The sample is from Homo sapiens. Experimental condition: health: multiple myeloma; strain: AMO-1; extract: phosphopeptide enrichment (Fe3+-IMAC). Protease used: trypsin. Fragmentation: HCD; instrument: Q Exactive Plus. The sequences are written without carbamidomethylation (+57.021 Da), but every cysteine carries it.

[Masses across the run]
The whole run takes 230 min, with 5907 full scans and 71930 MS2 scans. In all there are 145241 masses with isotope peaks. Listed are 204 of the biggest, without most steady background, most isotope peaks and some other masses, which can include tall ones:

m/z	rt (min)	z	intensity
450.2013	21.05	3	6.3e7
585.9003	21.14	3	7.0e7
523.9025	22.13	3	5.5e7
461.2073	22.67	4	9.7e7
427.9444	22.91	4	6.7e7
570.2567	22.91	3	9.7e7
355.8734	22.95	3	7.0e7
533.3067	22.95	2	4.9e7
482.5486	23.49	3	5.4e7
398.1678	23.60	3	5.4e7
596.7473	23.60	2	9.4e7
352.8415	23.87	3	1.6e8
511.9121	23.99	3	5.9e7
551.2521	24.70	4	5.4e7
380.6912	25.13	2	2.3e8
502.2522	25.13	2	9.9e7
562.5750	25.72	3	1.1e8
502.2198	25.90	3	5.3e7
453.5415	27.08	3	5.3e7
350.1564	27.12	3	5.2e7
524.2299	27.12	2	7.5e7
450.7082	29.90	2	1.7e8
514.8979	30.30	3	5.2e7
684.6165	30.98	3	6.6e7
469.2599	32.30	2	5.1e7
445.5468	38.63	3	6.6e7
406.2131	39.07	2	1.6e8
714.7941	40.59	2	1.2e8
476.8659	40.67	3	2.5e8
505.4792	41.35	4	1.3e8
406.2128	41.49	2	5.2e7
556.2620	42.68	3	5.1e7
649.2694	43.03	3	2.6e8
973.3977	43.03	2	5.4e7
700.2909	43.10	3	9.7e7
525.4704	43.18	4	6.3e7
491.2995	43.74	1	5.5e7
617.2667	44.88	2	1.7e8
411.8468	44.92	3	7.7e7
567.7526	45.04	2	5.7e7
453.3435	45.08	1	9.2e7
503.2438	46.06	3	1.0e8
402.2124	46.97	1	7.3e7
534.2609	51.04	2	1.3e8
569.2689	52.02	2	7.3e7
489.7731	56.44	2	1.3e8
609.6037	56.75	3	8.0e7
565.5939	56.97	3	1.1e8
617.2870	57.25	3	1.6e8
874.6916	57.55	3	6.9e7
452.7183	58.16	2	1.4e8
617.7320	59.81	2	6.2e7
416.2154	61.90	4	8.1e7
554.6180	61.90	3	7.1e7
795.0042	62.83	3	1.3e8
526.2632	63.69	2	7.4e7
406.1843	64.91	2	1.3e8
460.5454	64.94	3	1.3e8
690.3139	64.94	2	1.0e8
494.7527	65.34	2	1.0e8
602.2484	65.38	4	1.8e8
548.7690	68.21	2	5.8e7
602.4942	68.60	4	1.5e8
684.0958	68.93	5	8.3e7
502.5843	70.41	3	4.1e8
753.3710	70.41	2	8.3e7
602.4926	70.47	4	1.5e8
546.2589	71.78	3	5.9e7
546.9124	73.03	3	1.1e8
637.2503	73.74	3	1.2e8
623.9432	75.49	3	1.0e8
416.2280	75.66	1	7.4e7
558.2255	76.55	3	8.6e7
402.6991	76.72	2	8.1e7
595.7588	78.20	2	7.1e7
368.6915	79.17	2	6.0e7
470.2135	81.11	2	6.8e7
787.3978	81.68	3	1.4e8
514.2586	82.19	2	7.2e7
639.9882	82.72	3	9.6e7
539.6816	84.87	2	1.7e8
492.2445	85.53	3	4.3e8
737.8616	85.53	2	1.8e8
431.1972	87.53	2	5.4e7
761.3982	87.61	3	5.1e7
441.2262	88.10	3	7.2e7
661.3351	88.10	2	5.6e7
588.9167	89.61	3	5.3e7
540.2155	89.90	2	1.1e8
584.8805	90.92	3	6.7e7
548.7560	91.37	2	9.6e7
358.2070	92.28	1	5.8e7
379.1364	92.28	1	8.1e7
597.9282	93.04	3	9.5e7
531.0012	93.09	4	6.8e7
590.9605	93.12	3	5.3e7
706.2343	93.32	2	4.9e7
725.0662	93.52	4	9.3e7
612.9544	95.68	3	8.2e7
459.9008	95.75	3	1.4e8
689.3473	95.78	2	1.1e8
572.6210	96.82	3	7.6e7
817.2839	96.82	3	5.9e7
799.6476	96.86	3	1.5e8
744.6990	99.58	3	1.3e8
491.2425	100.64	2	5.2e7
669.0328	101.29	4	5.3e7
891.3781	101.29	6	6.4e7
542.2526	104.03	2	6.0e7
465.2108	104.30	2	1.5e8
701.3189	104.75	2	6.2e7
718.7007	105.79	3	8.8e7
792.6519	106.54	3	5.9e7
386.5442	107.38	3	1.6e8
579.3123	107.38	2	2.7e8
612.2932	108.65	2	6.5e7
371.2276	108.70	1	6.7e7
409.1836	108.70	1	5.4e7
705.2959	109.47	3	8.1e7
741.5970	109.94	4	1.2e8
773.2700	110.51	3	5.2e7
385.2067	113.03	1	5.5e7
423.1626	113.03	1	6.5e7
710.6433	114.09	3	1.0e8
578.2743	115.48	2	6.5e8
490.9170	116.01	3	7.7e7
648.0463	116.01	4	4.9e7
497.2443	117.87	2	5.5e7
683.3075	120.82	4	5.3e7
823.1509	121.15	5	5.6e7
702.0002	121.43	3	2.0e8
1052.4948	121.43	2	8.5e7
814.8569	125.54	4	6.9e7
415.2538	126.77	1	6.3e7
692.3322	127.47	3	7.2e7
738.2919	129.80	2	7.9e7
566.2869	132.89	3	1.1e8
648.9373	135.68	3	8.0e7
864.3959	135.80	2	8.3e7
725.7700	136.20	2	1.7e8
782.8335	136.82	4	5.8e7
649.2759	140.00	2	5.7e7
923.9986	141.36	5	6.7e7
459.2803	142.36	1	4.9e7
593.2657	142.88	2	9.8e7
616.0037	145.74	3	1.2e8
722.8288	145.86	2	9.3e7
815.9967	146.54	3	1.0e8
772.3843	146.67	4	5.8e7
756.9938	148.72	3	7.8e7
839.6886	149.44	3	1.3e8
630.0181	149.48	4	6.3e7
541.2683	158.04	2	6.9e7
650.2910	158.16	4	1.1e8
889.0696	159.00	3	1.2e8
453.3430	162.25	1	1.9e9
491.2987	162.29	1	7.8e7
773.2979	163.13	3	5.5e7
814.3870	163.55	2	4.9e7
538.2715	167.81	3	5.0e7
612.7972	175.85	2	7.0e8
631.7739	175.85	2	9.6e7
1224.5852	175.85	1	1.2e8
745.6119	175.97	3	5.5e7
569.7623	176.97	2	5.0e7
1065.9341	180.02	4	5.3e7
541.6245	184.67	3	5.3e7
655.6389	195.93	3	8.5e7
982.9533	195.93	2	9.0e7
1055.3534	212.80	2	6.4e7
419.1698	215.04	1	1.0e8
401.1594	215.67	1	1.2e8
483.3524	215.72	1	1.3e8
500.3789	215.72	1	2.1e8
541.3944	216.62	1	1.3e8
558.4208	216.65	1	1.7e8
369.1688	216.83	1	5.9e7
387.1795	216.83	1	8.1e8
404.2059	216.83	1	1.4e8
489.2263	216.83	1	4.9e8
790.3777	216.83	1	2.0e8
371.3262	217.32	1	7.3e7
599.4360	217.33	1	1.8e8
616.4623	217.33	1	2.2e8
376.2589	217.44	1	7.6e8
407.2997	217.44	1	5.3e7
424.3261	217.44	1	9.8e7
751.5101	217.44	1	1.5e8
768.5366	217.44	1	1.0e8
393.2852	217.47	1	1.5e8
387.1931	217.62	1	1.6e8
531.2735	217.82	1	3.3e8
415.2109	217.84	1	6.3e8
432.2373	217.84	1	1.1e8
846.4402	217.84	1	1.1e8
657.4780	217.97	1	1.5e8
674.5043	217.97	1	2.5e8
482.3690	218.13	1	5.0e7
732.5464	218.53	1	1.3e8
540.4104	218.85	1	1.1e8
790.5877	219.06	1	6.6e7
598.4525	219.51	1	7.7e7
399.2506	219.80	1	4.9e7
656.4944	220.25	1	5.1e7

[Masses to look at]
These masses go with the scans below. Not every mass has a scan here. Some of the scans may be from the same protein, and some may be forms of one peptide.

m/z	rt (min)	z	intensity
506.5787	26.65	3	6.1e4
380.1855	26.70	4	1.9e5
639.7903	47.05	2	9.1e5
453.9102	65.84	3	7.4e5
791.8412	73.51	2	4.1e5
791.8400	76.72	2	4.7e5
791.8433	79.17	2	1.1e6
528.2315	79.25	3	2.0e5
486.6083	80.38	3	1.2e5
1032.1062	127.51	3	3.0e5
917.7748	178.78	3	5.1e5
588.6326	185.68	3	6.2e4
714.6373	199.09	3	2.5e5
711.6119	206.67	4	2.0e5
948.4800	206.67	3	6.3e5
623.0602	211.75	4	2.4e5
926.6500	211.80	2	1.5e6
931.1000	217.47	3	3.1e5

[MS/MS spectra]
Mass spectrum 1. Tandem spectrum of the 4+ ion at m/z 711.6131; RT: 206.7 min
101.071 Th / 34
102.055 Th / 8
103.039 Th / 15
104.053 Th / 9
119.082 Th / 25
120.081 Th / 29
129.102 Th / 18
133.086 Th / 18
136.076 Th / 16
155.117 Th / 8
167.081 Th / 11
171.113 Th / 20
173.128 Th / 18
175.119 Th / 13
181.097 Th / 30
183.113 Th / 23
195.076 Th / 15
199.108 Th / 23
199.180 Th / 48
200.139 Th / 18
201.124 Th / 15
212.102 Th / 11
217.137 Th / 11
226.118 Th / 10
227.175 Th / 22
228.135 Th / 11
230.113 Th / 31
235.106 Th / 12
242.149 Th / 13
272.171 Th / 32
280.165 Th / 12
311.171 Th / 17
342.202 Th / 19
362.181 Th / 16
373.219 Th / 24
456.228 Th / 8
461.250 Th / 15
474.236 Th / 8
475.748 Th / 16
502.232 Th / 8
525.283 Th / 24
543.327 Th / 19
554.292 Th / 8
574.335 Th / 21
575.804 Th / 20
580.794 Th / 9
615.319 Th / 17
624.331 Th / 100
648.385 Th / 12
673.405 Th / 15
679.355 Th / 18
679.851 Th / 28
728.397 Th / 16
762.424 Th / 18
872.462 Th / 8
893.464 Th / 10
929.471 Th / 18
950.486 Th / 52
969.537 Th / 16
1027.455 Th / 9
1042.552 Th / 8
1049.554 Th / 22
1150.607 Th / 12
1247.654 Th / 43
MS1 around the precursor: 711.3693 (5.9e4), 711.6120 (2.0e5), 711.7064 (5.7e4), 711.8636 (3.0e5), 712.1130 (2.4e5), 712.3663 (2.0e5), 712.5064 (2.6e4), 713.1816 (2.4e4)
Annotation: 624.33 y(11)^2, 950.49 y(8), 199.18 a(2), 1247.65 y(11), 101.07 imm Q, 272.17 y(2), 230.11 int TQ, 181.10 int PT-H2O, 120.08 imm F, 679.85 y(12)-NH3^2, 525.28 y(9)^2, 373.22 y(3), 199.11 int PT, 183.11 int LS-H2O, 227.18 b(2), 1049.55 y(9), 171.11 int PT-CO, 575.80 y(10)^2, 342.20 b(3), 200.14 int NL-CO, 762.42 y(6), 929.47 b(9)-H3PO4, 679.36 y(12)-H2O^2, 173.13 int LS-CO, 615.32 b(6)-H3PO4, 475.75 y(8)^2, 728.40 b(7)-H3PO4, 201.12 int LS, 242.15 int LQ, 175.12 y(1), 1150.61 y(10), 648.39 y(5), 228.14 int NL, 212.10 int TQ-H2O, 893.46 y(7), 226.12 int QP, 1027.46 b(9), 104.05 imm M, 1042.55 b(10)-H3PO4
Candidates: {"LLDFGS(+79.97)LSNLQVTQPTVGMNFKTPR": "70%", "LLDFGSLS(+79.97)NLQVTQPTVGMNFKTPR": "25%"}
Protein: Small ribosomal subunit protein eS17 (RPS17, P08708)

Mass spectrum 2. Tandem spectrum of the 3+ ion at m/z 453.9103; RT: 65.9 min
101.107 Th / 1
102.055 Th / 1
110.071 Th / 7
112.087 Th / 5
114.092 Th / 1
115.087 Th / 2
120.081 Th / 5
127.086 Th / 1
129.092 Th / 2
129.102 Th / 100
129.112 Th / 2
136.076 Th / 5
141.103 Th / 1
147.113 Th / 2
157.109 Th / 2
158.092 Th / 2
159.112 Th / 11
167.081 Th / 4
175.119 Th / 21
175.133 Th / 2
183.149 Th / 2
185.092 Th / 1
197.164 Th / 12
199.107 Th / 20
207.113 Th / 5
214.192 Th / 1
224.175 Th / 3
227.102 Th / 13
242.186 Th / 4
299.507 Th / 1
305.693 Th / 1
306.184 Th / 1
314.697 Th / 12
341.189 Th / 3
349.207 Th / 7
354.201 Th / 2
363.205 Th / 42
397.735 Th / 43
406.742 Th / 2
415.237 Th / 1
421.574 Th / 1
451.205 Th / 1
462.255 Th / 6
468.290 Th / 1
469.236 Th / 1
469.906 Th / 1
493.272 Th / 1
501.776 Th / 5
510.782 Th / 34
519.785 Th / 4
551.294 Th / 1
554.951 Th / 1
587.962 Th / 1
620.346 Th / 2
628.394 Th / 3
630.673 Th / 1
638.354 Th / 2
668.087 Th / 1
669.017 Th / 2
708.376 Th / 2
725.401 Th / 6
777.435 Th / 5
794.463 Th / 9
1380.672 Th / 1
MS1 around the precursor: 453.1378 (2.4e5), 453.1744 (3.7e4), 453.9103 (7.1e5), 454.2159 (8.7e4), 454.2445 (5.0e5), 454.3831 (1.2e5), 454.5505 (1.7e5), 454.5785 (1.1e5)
Annotation: 397.74 y(7)-H3PO4^2, 510.78 y(9)-H3PO4^2, 175.12 y(1), 314.70 y(5)^2, 794.46 y(7)-H3PO4, 349.21 y(6)-H3PO4^2, 462.26 y(8)-H3PO4^2, 112.09 imm R-NH3, 242.19 b(2), 224.18 b(2)-H2O, 628.39 y(5), 129.11 imm R, 157.11 y(1)-H2O, 158.09 y(1)-NH3, 102.06 imm E, 415.24 y(3)-NH3, 305.69 y(5)-H2O^2, 214.19 a(2), 306.18 y(5)-NH3^2, 468.29 b(4), 101.11 a(1)
Candidates: {"KIPEPS(+79.97)PVTRR": "99%"}
Protein: Kinesin-like protein KIF21A (KIF21A, Q7Z4S6)

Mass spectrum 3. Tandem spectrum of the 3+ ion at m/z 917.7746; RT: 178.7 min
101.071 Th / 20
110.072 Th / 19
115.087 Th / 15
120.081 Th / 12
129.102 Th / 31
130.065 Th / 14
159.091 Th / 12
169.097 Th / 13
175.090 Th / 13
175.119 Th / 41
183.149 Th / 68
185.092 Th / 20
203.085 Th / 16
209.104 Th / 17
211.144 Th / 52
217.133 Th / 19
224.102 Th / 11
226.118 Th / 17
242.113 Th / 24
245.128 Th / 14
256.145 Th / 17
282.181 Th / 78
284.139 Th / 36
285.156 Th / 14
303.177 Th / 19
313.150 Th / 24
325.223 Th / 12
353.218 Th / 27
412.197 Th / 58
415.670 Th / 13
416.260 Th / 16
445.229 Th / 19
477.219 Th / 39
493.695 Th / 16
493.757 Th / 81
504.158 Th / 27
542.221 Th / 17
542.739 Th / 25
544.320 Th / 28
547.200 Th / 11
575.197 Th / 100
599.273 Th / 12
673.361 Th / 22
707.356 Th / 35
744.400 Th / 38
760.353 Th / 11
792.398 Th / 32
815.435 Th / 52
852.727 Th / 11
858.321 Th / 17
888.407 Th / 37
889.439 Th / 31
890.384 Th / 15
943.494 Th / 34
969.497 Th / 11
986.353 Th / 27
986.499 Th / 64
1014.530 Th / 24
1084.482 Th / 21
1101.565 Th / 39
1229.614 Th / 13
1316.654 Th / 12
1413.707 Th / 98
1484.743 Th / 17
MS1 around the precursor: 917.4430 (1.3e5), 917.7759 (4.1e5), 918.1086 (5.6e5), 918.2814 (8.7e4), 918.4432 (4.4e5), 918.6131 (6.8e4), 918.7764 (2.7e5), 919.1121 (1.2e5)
Annotation: 575.20 b(6), 1413.71 y(14), 282.18 int PLA, 183.15 int PL-CO, 412.20 int PWQ, 211.14 int PL, 815.44 y(7), 175.12 y(1), 477.22 b(6)-H3PO4, 1101.57 y(10), 744.40 y(6), 888.41 b(9)-H3PO4, 284.14 int PW, 707.36 y(14)^2, 943.49 y(8), 544.32 y(4), 353.22 int PLAA, 504.16 b(5), 313.15 int APSG, 1014.53 y(9), 242.11 int PSG, 673.36 y(5), 185.09 int PS, 101.07 imm Q, 110.07 imm H, 303.18 y(2), 256.15 int PW-CO, 1484.74 y(15), 226.12 int QP, 858.32 b(8), 542.22 b(10)^2, 209.10 b(2), 493.70 b(9)^2, 416.26 y(3), 1229.61 y(12), 169.10 int AP, 1316.65 y(13), 159.09 imm W, 224.10 int PSG-H2O, 547.20 a(6), 760.35 b(8)-H3PO4
Candidates: {"AHS(+79.97)GAAPWQPLAAPSGASAQAAEQLQR": "99%"}
Protein: Interleukin-1 receptor-associated kinase 1 (IRAK1, P51617)

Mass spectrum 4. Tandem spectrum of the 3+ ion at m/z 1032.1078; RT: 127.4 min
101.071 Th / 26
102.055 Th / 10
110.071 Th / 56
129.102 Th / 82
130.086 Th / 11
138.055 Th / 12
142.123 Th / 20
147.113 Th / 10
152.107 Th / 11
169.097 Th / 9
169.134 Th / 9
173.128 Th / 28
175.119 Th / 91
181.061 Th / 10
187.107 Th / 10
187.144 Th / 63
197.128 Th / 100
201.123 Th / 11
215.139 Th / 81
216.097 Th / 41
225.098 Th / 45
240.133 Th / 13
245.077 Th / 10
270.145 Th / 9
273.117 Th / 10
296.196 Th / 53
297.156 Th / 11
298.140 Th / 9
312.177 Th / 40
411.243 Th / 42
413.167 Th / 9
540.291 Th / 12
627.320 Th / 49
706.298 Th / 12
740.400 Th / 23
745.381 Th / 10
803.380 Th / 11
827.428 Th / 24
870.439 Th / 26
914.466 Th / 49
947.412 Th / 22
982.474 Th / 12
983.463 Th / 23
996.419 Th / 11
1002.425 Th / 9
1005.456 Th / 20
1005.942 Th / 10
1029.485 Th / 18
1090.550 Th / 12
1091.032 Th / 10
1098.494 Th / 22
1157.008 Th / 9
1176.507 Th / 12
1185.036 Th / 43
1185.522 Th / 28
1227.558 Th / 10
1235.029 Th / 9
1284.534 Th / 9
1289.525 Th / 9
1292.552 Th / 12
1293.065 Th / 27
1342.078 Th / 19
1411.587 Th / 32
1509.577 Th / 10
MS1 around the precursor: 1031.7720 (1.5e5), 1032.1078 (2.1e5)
Annotation: 197.13 b(2)-H2O, 175.12 y(1), 215.14 b(2), 187.14 a(2), 110.07 imm H, 296.20 b(3)-H2O, 627.32 y(5), 914.47 y(8), 411.24 y(3), 216.10 int SQ, 312.18 y(2), 173.13 int TV-CO, 1293.07 b(24)-H3PO4^2, 101.07 imm Q, 870.44 b(9)-H2O, 827.43 y(7), 740.40 y(6), 1029.49 y(9), 540.29 y(4), 201.12 int TV, 1227.56 y(11)-H3PO4, 187.11 int VS, 102.06 imm E, 1509.58 y(13)-H3PO4, 273.12 int SQG, 245.08 int DE, 169.10 int VS-H2O
Candidates: {"LTVSQGNTSVQQDKS(+79.97)DES(+79.97)DSSLSEVHR selected as M+1": "70%", "LTVSQGNTS(+79.97)VQQDKSDES(+79.97)DSSLSEVHR selected as M+1": "5%"}
Protein: Kinesin-like protein KIF21A (KIF21A, Q7Z4S6), if the peptide is right

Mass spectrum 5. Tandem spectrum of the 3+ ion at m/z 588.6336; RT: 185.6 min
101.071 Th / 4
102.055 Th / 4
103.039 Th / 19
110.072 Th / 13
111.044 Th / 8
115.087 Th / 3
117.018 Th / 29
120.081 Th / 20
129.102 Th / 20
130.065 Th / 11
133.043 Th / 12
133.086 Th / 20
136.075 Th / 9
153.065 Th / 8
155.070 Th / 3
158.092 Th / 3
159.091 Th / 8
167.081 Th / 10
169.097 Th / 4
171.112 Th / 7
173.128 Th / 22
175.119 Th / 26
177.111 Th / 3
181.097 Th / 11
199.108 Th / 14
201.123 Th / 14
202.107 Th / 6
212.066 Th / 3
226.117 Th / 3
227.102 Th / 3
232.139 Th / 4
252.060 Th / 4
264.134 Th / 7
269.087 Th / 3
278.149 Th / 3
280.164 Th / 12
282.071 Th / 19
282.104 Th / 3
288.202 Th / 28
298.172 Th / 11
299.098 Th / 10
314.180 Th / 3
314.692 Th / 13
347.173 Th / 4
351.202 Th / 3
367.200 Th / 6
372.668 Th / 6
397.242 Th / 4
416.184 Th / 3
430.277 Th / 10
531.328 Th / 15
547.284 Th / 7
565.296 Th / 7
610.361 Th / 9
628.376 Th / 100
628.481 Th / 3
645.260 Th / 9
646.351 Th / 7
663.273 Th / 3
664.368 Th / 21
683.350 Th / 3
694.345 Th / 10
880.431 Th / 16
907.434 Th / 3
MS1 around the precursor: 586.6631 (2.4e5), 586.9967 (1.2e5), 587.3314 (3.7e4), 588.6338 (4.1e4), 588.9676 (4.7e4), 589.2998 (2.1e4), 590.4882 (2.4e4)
Annotation: 628.38 y(6), 175.12 y(1), 173.13 a(2), 664.37 b(7)-H3PO4, 531.33 y(5), 201.12 b(2), 314.69 y(6)^2, 133.04 imm C(cam), 430.28 y(4), 610.36 y(6)-H2O, 645.26 b(6)-H2O, 565.30 b(6)-H3PO4, 367.20 b(4)-H3PO4, 232.14 y(2), 397.24 int PTVV, 663.27 b(6), 314.18 y(3)-NH3, 158.09 y(1)-NH3
Candidates: {"TVS(+79.97)PPTVCTIPTVVGR": "95%"}
Protein: Poly(A) polymerase gamma (PAPOLG, Q9BWT3)

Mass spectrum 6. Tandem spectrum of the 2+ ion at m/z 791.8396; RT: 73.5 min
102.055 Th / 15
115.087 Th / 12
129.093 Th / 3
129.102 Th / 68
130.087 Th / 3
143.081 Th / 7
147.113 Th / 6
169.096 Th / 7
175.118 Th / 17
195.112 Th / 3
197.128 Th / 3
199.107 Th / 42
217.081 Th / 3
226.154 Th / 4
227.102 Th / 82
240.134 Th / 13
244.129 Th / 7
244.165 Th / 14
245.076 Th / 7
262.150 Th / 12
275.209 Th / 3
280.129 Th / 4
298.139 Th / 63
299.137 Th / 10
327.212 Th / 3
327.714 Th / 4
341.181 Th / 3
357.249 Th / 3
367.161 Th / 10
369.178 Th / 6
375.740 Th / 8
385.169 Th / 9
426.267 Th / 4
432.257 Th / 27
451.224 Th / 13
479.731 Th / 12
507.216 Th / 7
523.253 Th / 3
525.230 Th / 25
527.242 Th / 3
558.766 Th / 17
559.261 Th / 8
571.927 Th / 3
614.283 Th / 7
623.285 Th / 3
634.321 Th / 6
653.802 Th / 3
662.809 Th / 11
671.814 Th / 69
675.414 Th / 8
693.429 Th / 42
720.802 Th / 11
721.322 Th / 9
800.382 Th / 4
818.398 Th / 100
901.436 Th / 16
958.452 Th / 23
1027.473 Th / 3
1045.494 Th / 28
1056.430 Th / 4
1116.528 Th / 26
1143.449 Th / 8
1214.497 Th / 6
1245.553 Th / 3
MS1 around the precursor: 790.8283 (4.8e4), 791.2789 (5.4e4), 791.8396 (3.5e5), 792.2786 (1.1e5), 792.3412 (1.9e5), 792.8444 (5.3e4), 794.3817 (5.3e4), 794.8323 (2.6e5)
Annotation: 818.40 y(8), 227.10 int PE, 671.81 y(14)-H3PO4^2, 298.14 int APE, 199.11 int PE-CO, 1045.49 y(11)-H3PO4, 432.26 y(4), 1116.53 y(12)-H3PO4, 958.45 y(10)-H3PO4, 175.12 y(1), 558.77 y(12)-H3PO4^2, 901.44 y(9)-H3PO4, 102.06 imm E, 240.13 b(3), 451.22 y(9)-H3PO4^2, 479.73 y(10)-H3PO4^2, 262.15 y(2), 115.09 a(2), 720.80 y(14)^2, 385.17 int PEAS, 1143.45 y(11), 169.10 int AP, 143.08 b(2), 369.18 b(4), 634.32 y(6), 1214.50 y(12), 800.38 y(8)-H2O, 1056.43 y(10), 280.13 int APE-H2O, 527.24 b(6), 341.18 a(4), 623.29 y(13)-H3PO4^2, 1245.55 y(13)-H3PO4, 523.25 y(11)-H3PO4^2
Candidates: {"AAPEASGT(+79.97)PSSDAVSR": "99%"}
Protein: Coronin-1A (CORO1A, P31146)

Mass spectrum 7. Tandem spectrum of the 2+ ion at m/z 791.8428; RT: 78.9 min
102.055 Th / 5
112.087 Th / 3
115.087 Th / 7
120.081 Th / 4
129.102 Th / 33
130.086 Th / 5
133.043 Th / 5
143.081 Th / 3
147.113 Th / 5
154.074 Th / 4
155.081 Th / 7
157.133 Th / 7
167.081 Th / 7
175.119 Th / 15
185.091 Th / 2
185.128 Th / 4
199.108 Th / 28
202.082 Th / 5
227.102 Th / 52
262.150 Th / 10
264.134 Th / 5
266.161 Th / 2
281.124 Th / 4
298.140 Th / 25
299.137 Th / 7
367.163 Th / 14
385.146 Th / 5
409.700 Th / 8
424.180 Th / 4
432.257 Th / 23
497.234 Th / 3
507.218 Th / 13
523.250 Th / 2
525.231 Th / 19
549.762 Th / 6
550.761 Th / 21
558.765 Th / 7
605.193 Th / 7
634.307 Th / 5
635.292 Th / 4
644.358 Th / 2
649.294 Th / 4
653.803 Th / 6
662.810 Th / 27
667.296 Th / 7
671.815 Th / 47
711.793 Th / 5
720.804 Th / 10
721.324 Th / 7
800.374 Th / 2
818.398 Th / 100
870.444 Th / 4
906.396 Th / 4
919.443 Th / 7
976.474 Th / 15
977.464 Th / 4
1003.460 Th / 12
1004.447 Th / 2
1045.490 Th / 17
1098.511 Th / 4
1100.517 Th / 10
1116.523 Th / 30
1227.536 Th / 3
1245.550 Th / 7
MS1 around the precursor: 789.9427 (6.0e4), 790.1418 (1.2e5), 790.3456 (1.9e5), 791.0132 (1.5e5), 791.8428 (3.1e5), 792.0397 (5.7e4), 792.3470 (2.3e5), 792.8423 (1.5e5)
Same precursor as scan 6, but 5 min later. A modification may sit on another residue here, which would move the fragments between the two sites. Recurring here: that scan's b(2), y(1), y(2), y(4), y(6), y(8) and y(14)^2.
Annotation: 818.40 y(8), 227.10 int PE, 671.82 y(14)-H3PO4^2, 1116.52 y(12)-H3PO4, 199.11 int TP, 298.14 int APE, 432.26 y(4), 1045.49 y(11)-H3PO4, 175.12 y(1), 976.47 y(10), 262.15 y(2), 720.80 y(14)^2, 409.70 y(8)^2, 919.44 y(9), 115.09 a(2), 167.08 int PS-H2O, 558.77 y(12)-H3PO4^2, 667.30 b(8)-H3PO4, 102.06 imm E, 634.31 y(6), 711.79 y(14)-H2O^2, 112.09 imm R-NH3, 143.08 b(2), 523.25 y(11)-H3PO4^2, 185.09 int PS
Candidates: {"AAPEAS(+79.97)GTPSSDAVSR": "99%"}
Protein: Coronin-1A (CORO1A, P31146)

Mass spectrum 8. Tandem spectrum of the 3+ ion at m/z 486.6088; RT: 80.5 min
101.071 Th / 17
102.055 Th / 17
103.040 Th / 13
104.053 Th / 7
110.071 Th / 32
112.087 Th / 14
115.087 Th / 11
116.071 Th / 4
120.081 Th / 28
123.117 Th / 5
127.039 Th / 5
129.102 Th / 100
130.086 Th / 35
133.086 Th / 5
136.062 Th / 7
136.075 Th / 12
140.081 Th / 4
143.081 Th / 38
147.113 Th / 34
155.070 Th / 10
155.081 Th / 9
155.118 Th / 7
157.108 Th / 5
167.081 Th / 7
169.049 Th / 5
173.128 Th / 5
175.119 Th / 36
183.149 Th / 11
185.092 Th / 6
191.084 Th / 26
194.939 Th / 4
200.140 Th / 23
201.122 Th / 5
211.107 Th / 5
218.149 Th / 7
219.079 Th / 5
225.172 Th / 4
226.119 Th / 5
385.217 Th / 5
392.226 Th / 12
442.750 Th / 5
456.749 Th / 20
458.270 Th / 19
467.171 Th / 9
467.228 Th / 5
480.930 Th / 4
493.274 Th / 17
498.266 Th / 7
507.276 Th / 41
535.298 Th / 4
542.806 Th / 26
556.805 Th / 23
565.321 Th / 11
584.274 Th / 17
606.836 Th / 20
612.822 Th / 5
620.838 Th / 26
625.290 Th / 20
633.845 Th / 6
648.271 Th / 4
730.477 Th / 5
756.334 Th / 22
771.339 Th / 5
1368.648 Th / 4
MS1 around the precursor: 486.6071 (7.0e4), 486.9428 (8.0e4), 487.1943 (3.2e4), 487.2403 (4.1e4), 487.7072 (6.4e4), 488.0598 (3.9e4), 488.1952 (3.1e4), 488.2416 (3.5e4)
Annotation: 129.10 y(1)-H2O, 507.28 b(8)^2, 130.09 y(1)-NH3, 147.11 y(1), 620.84 b(10)^2, 556.81 b(9)^2, 200.14 y(2)-H2O, 456.75 b(7)^2, 101.07 imm Q, 102.06 imm E, 112.09 imm R-NH3, 392.23 b(6)^2, 218.15 y(2), 498.27 b(8)-H2O^2, 385.22 b(3), 201.12 y(2)-NH3, 480.93 p-NH3^3
Candidates: {"RLDRLEETVQAK": "99%"}
Protein: Coronin-1A (CORO1A, P31146)

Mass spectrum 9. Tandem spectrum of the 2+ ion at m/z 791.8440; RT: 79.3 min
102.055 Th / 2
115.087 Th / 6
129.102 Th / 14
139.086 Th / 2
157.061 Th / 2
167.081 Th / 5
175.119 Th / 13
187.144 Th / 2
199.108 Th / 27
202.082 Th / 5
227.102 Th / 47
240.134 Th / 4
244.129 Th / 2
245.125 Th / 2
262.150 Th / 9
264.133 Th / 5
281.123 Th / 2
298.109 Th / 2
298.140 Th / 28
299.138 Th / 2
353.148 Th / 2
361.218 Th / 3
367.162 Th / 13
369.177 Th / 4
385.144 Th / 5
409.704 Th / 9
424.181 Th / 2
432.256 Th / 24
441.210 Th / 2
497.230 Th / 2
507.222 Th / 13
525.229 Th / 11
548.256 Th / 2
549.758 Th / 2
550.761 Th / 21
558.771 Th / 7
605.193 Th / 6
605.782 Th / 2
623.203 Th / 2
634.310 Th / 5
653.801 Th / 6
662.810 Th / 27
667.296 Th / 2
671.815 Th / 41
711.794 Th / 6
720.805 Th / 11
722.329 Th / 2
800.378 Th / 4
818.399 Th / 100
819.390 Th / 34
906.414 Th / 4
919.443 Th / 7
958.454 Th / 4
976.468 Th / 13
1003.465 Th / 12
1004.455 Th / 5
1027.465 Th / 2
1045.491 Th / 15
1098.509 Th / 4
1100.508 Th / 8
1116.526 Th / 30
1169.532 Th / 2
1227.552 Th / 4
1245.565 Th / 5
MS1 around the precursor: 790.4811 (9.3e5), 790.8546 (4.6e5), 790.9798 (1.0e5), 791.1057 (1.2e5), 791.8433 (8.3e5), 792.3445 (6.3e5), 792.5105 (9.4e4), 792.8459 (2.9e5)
The same precursor as scan 7 and at about the same time. The peaks in common include that scan's y(2), y(4), y(6), y(8), y(8)^2, y(9), y(10) and y(14)^2.
Annotation: 818.40 y(8), 227.10 int PE, 671.82 y(14)-H3PO4^2, 1116.53 y(12)-H3PO4, 298.14 int APE, 199.11 int TP, 432.26 y(4), 1045.49 y(11)-H3PO4, 175.12 y(1), 976.47 y(10), 720.81 y(14)^2, 409.70 y(8)^2, 262.15 y(2), 919.44 y(9), 558.77 y(12)-H3PO4^2, 115.09 a(2), 711.79 y(14)-H2O^2, 1245.57 y(13)-H3PO4, 634.31 y(6), 369.18 b(4), 240.13 b(3), 958.45 y(10)-H2O, 361.22 y(3), 102.06 imm E, 245.13 y(2)-NH3, 623.20 int PEAS(+79.97)GT
Candidates: {"AAPEAS(+79.97)GTPSSDAVSR": "99%"}
Protein: Coronin-1A (CORO1A, P31146)

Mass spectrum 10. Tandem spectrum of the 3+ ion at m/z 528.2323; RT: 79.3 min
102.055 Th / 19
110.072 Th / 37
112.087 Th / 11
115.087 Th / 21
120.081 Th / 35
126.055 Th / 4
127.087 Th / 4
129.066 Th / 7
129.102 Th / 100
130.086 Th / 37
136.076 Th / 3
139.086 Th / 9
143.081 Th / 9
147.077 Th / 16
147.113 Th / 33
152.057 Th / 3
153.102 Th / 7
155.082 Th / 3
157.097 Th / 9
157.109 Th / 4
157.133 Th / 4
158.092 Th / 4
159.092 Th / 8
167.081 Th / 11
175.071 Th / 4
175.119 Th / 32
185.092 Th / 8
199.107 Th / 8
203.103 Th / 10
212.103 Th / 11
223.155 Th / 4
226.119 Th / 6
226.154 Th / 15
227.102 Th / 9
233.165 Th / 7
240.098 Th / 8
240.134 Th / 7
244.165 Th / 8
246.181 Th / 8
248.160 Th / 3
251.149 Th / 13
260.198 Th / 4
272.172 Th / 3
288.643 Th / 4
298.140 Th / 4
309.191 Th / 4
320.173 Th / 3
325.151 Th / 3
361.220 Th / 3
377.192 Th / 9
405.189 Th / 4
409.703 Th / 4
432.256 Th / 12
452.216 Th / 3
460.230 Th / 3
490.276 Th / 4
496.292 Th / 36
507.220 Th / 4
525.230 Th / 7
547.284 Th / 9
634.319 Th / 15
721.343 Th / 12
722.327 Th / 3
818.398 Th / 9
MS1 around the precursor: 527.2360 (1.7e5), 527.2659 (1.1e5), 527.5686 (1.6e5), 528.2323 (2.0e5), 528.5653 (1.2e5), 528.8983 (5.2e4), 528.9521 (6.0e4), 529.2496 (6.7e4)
The same neutral mass as scan 9, in a different charge state and at about the same time. Recurring here: that scan's b(3), y(1), y(3), y(4), y(6), y(8) and y(8)^2.
Annotation: 175.12 y(1), 115.09 a(2), 102.06 imm E, 634.32 y(6), 432.26 y(4), 721.34 y(7), 112.09 imm R-NH3, 143.08 b(2), 818.40 y(8), 547.28 y(5), 240.13 b(3), 409.70 y(8)^2, 158.09 y(1)-NH3, 157.11 y(1)-H2O, 361.22 y(3), 460.23 y(9)^2
Candidates: {"AAPEAS(+79.97)GTPSSDAVSR": "65%", "AAPEASGT(+79.97)PSSDAVSR": "35%"}
Protein: Coronin-1A (CORO1A, P31146)

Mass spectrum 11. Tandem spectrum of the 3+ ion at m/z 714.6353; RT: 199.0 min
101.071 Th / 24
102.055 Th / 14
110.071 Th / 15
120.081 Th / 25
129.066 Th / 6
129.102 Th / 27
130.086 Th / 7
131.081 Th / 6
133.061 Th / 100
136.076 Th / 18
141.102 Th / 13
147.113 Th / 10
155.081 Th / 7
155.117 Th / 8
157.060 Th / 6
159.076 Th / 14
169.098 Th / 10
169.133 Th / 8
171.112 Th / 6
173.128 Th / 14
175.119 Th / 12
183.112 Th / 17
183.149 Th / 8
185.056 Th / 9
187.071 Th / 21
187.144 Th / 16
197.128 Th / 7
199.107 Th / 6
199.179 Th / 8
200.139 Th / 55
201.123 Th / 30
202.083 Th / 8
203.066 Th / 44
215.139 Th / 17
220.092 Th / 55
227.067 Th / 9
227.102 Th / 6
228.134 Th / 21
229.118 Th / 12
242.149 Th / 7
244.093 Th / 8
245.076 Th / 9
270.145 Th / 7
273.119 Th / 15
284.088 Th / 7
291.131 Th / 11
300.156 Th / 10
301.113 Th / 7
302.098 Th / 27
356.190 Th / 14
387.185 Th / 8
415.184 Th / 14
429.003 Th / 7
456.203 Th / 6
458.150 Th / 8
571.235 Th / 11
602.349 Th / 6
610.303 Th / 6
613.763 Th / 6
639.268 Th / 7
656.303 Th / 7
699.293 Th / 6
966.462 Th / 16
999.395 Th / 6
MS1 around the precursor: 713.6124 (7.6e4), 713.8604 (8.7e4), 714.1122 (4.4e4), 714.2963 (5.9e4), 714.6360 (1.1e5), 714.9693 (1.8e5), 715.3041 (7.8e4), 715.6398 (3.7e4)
Annotation: 133.06 y(1), 220.09 y(2), 200.14 a(2), 203.07 y(2)-NH3, 302.10 int GED, 101.07 imm Q, 228.13 b(2), 273.12 y(3)-H2O, 102.06 imm E, 415.18 int DLGE, 356.19 b(3), 291.13 y(3), 300.16 int LGE, 387.19 y(4)-NH3, 202.08 y(2)-H2O, 656.30 b(6), 639.27 b(6)-NH3, 284.09 int GED-H2O, 301.11 int QDG
Candidates: {"NLQDGQIS(+79.97)DTGDLGEDIASN": "65%", "NLQDGQISDT(+79.97)GDLGEDIASN": "25%"}
Protein: Kinesin-like protein KIF21A (KIF21A, Q7Z4S6)

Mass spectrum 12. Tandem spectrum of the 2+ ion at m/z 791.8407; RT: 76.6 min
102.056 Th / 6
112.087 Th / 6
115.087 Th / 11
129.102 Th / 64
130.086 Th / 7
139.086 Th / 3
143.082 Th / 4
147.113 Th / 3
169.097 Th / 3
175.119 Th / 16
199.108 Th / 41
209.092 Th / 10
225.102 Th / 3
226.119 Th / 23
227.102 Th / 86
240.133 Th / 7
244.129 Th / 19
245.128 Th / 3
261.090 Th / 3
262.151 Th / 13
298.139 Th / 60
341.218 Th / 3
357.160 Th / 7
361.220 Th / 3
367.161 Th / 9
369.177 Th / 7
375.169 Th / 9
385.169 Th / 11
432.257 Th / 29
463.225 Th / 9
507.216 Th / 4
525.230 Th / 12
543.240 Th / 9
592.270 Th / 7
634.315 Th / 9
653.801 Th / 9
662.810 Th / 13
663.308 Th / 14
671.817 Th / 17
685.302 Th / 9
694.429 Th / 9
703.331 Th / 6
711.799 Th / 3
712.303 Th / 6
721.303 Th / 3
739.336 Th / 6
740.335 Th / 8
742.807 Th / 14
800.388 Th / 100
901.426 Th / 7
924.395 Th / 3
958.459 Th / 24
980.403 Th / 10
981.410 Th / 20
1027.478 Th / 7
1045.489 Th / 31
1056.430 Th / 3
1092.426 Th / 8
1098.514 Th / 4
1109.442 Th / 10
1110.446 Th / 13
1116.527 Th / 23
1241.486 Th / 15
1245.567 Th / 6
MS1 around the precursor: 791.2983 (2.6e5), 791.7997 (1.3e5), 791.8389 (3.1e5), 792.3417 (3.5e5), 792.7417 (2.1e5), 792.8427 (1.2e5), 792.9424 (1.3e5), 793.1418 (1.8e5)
The same precursor as scan 6, but 3 min later. A modification may sit on another residue here, which would move the fragments between the two sites. Recurring here: that scan's b(2), b(3), b(4), y(1), y(2), y(4), y(6) and y(10).
Annotation: 800.39 y(8)-H3PO4, 298.14 int APE, 1045.49 y(11)-H3PO4, 432.26 y(4), 958.46 y(10)-H3PO4, 1116.53 y(12)-H3PO4, 981.41 y(9)-H2O, 671.82 y(14)-H3PO4^2, 175.12 y(1), 262.15 y(2), 115.09 a(2), 385.17 int PEAS, 634.32 y(6), 543.24 int PEASGT, 369.18 b(4), 240.13 b(3), 112.09 imm R-NH3, 703.33 y(7)-H3PO4, 1245.57 y(13)-H3PO4, 102.06 imm E, 143.08 b(2), 1056.43 y(10), 711.80 y(14)-H2O^2, 361.22 y(3)
Candidates: {"AAPEASGTPS(+79.97)SDAVSR": "90%"}
Protein: Coronin-1A (CORO1A, P31146)

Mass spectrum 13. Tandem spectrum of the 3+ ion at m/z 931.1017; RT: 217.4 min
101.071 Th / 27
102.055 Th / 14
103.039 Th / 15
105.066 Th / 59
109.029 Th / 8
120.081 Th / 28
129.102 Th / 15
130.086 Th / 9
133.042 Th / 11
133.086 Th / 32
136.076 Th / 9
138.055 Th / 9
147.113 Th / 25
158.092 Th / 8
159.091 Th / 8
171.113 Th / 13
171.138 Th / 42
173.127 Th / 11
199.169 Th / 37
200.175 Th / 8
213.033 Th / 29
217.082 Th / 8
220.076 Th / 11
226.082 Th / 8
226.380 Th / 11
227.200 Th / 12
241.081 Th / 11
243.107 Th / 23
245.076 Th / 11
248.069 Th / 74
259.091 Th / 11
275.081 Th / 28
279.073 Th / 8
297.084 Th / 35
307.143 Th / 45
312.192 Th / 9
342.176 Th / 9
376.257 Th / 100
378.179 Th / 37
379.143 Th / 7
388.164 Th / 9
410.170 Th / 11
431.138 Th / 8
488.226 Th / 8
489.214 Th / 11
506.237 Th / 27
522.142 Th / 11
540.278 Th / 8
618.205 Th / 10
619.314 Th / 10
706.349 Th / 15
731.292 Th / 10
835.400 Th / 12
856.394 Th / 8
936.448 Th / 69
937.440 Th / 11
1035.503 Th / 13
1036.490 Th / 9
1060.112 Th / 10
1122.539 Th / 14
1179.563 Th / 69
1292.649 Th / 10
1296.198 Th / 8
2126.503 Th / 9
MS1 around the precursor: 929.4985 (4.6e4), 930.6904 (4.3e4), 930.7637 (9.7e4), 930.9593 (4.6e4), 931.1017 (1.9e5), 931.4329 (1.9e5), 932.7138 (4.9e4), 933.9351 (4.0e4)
Annotation: -
Candidates: no peptide assigned

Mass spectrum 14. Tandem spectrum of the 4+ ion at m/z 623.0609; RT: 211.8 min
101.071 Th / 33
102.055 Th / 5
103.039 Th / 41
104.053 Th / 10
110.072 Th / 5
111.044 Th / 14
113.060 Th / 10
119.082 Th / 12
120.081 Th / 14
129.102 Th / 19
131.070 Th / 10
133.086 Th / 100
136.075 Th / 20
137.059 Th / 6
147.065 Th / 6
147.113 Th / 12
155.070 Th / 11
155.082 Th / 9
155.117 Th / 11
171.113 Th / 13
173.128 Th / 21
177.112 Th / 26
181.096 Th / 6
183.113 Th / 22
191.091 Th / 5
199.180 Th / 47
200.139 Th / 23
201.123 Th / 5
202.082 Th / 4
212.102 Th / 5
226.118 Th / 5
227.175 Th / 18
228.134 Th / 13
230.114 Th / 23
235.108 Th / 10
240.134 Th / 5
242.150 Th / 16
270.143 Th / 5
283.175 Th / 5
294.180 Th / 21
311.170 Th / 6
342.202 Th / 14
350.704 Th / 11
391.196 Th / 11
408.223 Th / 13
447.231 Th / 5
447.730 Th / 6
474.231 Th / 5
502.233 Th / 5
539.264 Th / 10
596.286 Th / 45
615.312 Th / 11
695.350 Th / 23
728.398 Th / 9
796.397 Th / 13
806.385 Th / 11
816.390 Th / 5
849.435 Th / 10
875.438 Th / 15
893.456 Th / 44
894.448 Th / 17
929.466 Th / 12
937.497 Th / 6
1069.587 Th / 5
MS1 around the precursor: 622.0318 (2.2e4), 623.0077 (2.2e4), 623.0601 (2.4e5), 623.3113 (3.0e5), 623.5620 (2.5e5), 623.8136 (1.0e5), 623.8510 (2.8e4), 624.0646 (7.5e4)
Annotation: 199.18 a(2), 596.29 y(5), 893.46 y(8), 101.07 imm Q, 695.35 y(6), 294.18 y(2), 129.10 y(1)-H2O, 227.18 b(2), 875.44 y(8)-H2O, 120.08 imm F, 342.20 b(3), 796.40 y(7), 408.22 y(3), 147.11 y(1), 929.47 b(9)-H3PO4, 391.20 y(3)-NH3, 615.31 b(6)-H3PO4, 539.26 y(4), 104.05 imm M, 728.40 b(7)-H3PO4, 447.23 y(8)^2
Candidates: {"LLDFGS(+79.97)LSNLQVTQPTVGMNFK": "55%", "LLDFGSLS(+79.97)NLQVTQPTVGMNFK": "25%", "LLDFGSLSNLQVT(+79.97)QPTVGMNFK": "20%"}
Protein: Small ribosomal subunit protein eS17 (RPS17, P08708)

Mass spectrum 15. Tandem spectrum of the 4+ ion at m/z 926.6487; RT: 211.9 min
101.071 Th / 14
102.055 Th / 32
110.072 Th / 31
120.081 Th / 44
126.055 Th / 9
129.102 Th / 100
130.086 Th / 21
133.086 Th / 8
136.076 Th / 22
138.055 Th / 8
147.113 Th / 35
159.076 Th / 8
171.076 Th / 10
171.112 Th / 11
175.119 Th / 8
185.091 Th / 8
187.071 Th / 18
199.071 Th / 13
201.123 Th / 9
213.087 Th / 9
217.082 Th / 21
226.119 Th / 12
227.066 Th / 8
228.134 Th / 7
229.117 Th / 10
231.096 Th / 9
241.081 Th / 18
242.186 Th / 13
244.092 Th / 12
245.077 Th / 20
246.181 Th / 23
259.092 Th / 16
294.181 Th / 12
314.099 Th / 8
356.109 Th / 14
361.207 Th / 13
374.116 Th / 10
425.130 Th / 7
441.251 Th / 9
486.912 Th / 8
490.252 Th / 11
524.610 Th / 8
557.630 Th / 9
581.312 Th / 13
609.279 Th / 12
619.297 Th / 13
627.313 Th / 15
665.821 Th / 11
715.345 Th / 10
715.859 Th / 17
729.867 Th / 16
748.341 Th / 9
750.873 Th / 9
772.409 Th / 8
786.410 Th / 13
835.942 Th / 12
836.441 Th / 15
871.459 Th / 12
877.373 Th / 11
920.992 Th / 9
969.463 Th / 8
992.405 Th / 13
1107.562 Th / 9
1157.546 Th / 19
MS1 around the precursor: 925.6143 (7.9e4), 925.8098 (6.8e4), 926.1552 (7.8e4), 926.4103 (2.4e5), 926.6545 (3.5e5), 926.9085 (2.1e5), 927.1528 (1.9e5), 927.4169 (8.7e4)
Annotation: 129.10 y(1)-H2O, 120.08 imm F, 147.11 y(1), 102.06 imm E, 130.09 y(1)-NH3, 217.08 b(2), 1157.55 y(10), 627.31 y(5), 101.07 imm Q, 199.07 b(2)-H2O, 294.18 y(2), 244.09 int GEG, 441.25 y(3), 969.46 y(8), 228.13 int GLG
Candidates: {"TDADS(+79.97)ESDNSDNNTIFVQGLGEGVSTDQVGEFFK selected as M+1": "20%", "TDADSES(+79.97)DNSDNNTIFVQGLGEGVSTDQVGEFFK selected as M+1": "15%", "TDADSESDNS(+79.97)DNNTIFVQGLGEGVSTDQVGEFFK selected as M+1": "10%", "TDADSESDNSDNNT(+79.97)IFVQGLGEGVSTDQVGEFFK selected as M+1": "5%"}
Protein: TATA-binding protein-associated factor 2N (TAF15, Q92804), if the peptide is right

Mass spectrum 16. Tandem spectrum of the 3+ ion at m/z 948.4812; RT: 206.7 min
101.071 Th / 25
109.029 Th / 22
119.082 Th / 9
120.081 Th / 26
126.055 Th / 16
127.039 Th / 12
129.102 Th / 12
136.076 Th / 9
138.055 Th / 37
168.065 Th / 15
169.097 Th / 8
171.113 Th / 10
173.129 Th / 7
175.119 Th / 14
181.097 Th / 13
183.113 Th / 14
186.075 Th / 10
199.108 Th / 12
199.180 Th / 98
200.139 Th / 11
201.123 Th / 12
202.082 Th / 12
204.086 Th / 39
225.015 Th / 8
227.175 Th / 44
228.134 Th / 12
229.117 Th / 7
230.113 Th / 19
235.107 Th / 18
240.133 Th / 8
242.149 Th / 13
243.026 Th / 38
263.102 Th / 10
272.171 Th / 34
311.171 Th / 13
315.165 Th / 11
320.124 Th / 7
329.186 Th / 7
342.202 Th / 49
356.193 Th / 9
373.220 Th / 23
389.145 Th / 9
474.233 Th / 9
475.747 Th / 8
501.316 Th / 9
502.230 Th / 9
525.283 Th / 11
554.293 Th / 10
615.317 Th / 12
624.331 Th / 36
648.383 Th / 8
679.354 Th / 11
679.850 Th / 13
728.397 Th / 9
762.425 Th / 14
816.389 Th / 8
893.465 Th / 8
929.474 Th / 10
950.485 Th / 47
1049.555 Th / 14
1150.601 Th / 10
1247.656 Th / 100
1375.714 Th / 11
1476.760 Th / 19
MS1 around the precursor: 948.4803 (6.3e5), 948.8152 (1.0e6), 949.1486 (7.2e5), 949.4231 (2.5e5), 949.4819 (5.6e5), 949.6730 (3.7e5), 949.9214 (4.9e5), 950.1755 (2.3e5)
Annotation: 1247.66 y(11), 199.18 a(2), 342.20 b(3), 950.49 y(8), 227.18 b(2), 624.33 y(11)^2, 272.17 y(2), 120.08 imm F, 101.07 imm Q, 373.22 y(3), 230.11 int TQ, 1476.76 y(13), 235.11 int DF-CO, 175.12 y(1), 1049.56 y(9), 183.11 int LS-H2O, 762.43 y(6), 242.15 int LQ, 679.85 y(12)-NH3^2, 181.10 int PT-H2O, 202.08 int SN, 199.11 int PT, 615.32 b(6)-H3PO4, 228.13 int NL, 201.12 int LS, 315.17 int LSN, 679.35 y(12)-H2O^2, 200.14 int NL-CO, 525.28 y(9)^2, 1375.71 y(12), 1150.60 y(10), 263.10 int DF, 171.11 int PT-CO, 929.47 b(9)-H3PO4, 728.40 b(7)-H3PO4, 501.32 y(4), 356.19 y(3)-NH3, 893.47 y(7), 648.38 y(5), 475.75 y(8)^2, 229.12 int LD, 320.12 int DFG, 173.13 int LS-CO
Candidates: {"LLDFGS(+79.97)LSNLQVTQPTVGMNFKTPR": "55%", "LLDFGSLS(+79.97)NLQVTQPTVGMNFKTPR": "45%"}
Protein: Small ribosomal subunit protein eS17 (RPS17, P08708)

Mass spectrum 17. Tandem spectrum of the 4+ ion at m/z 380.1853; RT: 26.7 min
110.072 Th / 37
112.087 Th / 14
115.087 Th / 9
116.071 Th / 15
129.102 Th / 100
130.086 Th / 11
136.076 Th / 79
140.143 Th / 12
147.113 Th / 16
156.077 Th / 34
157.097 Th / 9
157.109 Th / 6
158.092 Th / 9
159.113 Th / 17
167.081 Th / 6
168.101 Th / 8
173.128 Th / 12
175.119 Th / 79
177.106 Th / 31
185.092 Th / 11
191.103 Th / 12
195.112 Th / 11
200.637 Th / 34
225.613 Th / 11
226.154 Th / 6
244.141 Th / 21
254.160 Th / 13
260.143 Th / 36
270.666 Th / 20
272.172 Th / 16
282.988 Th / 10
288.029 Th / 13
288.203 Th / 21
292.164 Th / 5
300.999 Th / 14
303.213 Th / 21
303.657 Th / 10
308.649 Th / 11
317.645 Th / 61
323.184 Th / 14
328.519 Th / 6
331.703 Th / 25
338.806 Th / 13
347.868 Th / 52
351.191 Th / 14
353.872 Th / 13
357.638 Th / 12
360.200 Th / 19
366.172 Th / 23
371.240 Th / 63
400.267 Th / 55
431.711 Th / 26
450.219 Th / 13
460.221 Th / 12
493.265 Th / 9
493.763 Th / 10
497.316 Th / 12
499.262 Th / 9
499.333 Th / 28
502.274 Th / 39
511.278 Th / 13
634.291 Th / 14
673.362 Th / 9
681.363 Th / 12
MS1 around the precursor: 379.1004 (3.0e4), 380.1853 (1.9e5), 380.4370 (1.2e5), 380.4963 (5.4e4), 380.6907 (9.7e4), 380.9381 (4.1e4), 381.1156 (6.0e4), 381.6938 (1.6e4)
Annotation: 175.12 y(1), 400.27 y(3), 110.07 imm H, 200.64 y(3)^2, 431.71 b(8)-H3PO4^2, 244.14 b(2), 303.21 y(2), 270.67 y(5)-H2O^2, 112.09 imm R-NH3, 450.22 b(4)-H3PO4, 357.64 b(6)-H2O^2, 191.10 b(3)^2, 460.22 b(9)-H3PO4^2, 225.61 b(4)-H3PO4^2, 673.36 y(6), 158.09 y(1)-NH3, 157.11 y(1)-H2O
Candidates: {"RSHS(+79.97)PSIDGTPKR": "95%"}
Protein: Poly(A) polymerase gamma (PAPOLG, Q9BWT3)

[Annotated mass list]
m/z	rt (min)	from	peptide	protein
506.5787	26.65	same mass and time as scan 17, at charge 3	RSHS(+79.97)PSIDGTPKR	PAPOLG
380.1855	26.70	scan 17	RSHS(+79.97)PSIDGTPKR	PAPOLG
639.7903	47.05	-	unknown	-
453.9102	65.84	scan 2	KIPEPS(+79.97)PVTRR	KIF21A
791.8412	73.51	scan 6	AAPEASGT(+79.97)PSSDAVSR	CORO1A
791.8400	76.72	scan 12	AAPEASGTPS(+79.97)SDAVSR	CORO1A
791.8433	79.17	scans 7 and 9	AAPEAS(+79.97)GTPSSDAVSR	CORO1A
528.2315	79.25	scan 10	AAPEAS(+79.97)GTPSSDAVSR (site uncertain)	CORO1A
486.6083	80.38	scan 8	RLDRLEETVQAK	CORO1A
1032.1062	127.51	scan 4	LTVSQGNTSVQQDKS(+79.97)DES(+79.97)DSSLSEVHR selected as M+1 (uncertain)	KIF21A, if the peptide is right
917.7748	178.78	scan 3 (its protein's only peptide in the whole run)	AHS(+79.97)GAAPWQPLAAPSGASAQAAEQLQR	IRAK1 (rests on one peptide)
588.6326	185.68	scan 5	TVS(+79.97)PPTVCTIPTVVGR	PAPOLG
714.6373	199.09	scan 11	NLQDGQIS(+79.97)DTGDLGEDIASN (site uncertain)	KIF21A
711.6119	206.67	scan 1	LLDFGS(+79.97)LSNLQVTQPTVGMNFKTPR (site uncertain)	RPS17
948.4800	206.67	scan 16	LLDFGS(+79.97)LSNLQVTQPTVGMNFKTPR (site uncertain)	RPS17
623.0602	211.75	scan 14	LLDFGS(+79.97)LSNLQVTQPTVGMNFK (site uncertain)	RPS17
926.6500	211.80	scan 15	TDADS(+79.97)ESDNSDNNTIFVQGLGEGVSTDQVGEFFK selected as M+1 (only a guess)	TAF15, if the peptide is right
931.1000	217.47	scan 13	unknown	-

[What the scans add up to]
- Scans 1, 14 and 16: 2 peptides of Small ribosomal subunit protein eS17 (RPS17, P08708). These scans cover residues 108-132 of its 135 residues.
- Scans 2 and 11: 2 peptides of Kinesin-like protein KIF21A (KIF21A, Q7Z4S6). These scans cover residues 1234-1244 and 1655-1674 of its 1674 residues. Scan 4 may belong here too.
- Scans 5 and 17: 2 peptides of Poly(A) polymerase gamma (PAPOLG, Q9BWT3). These scans cover residues 597-612 and 645-657 of its 736 residues.
- Scans 6, 7, 8, 9, 10 and 12: 2 peptides of Coronin-1A (CORO1A, P31146). These scans cover residues 417-432 and 450-461 of its 461 residues.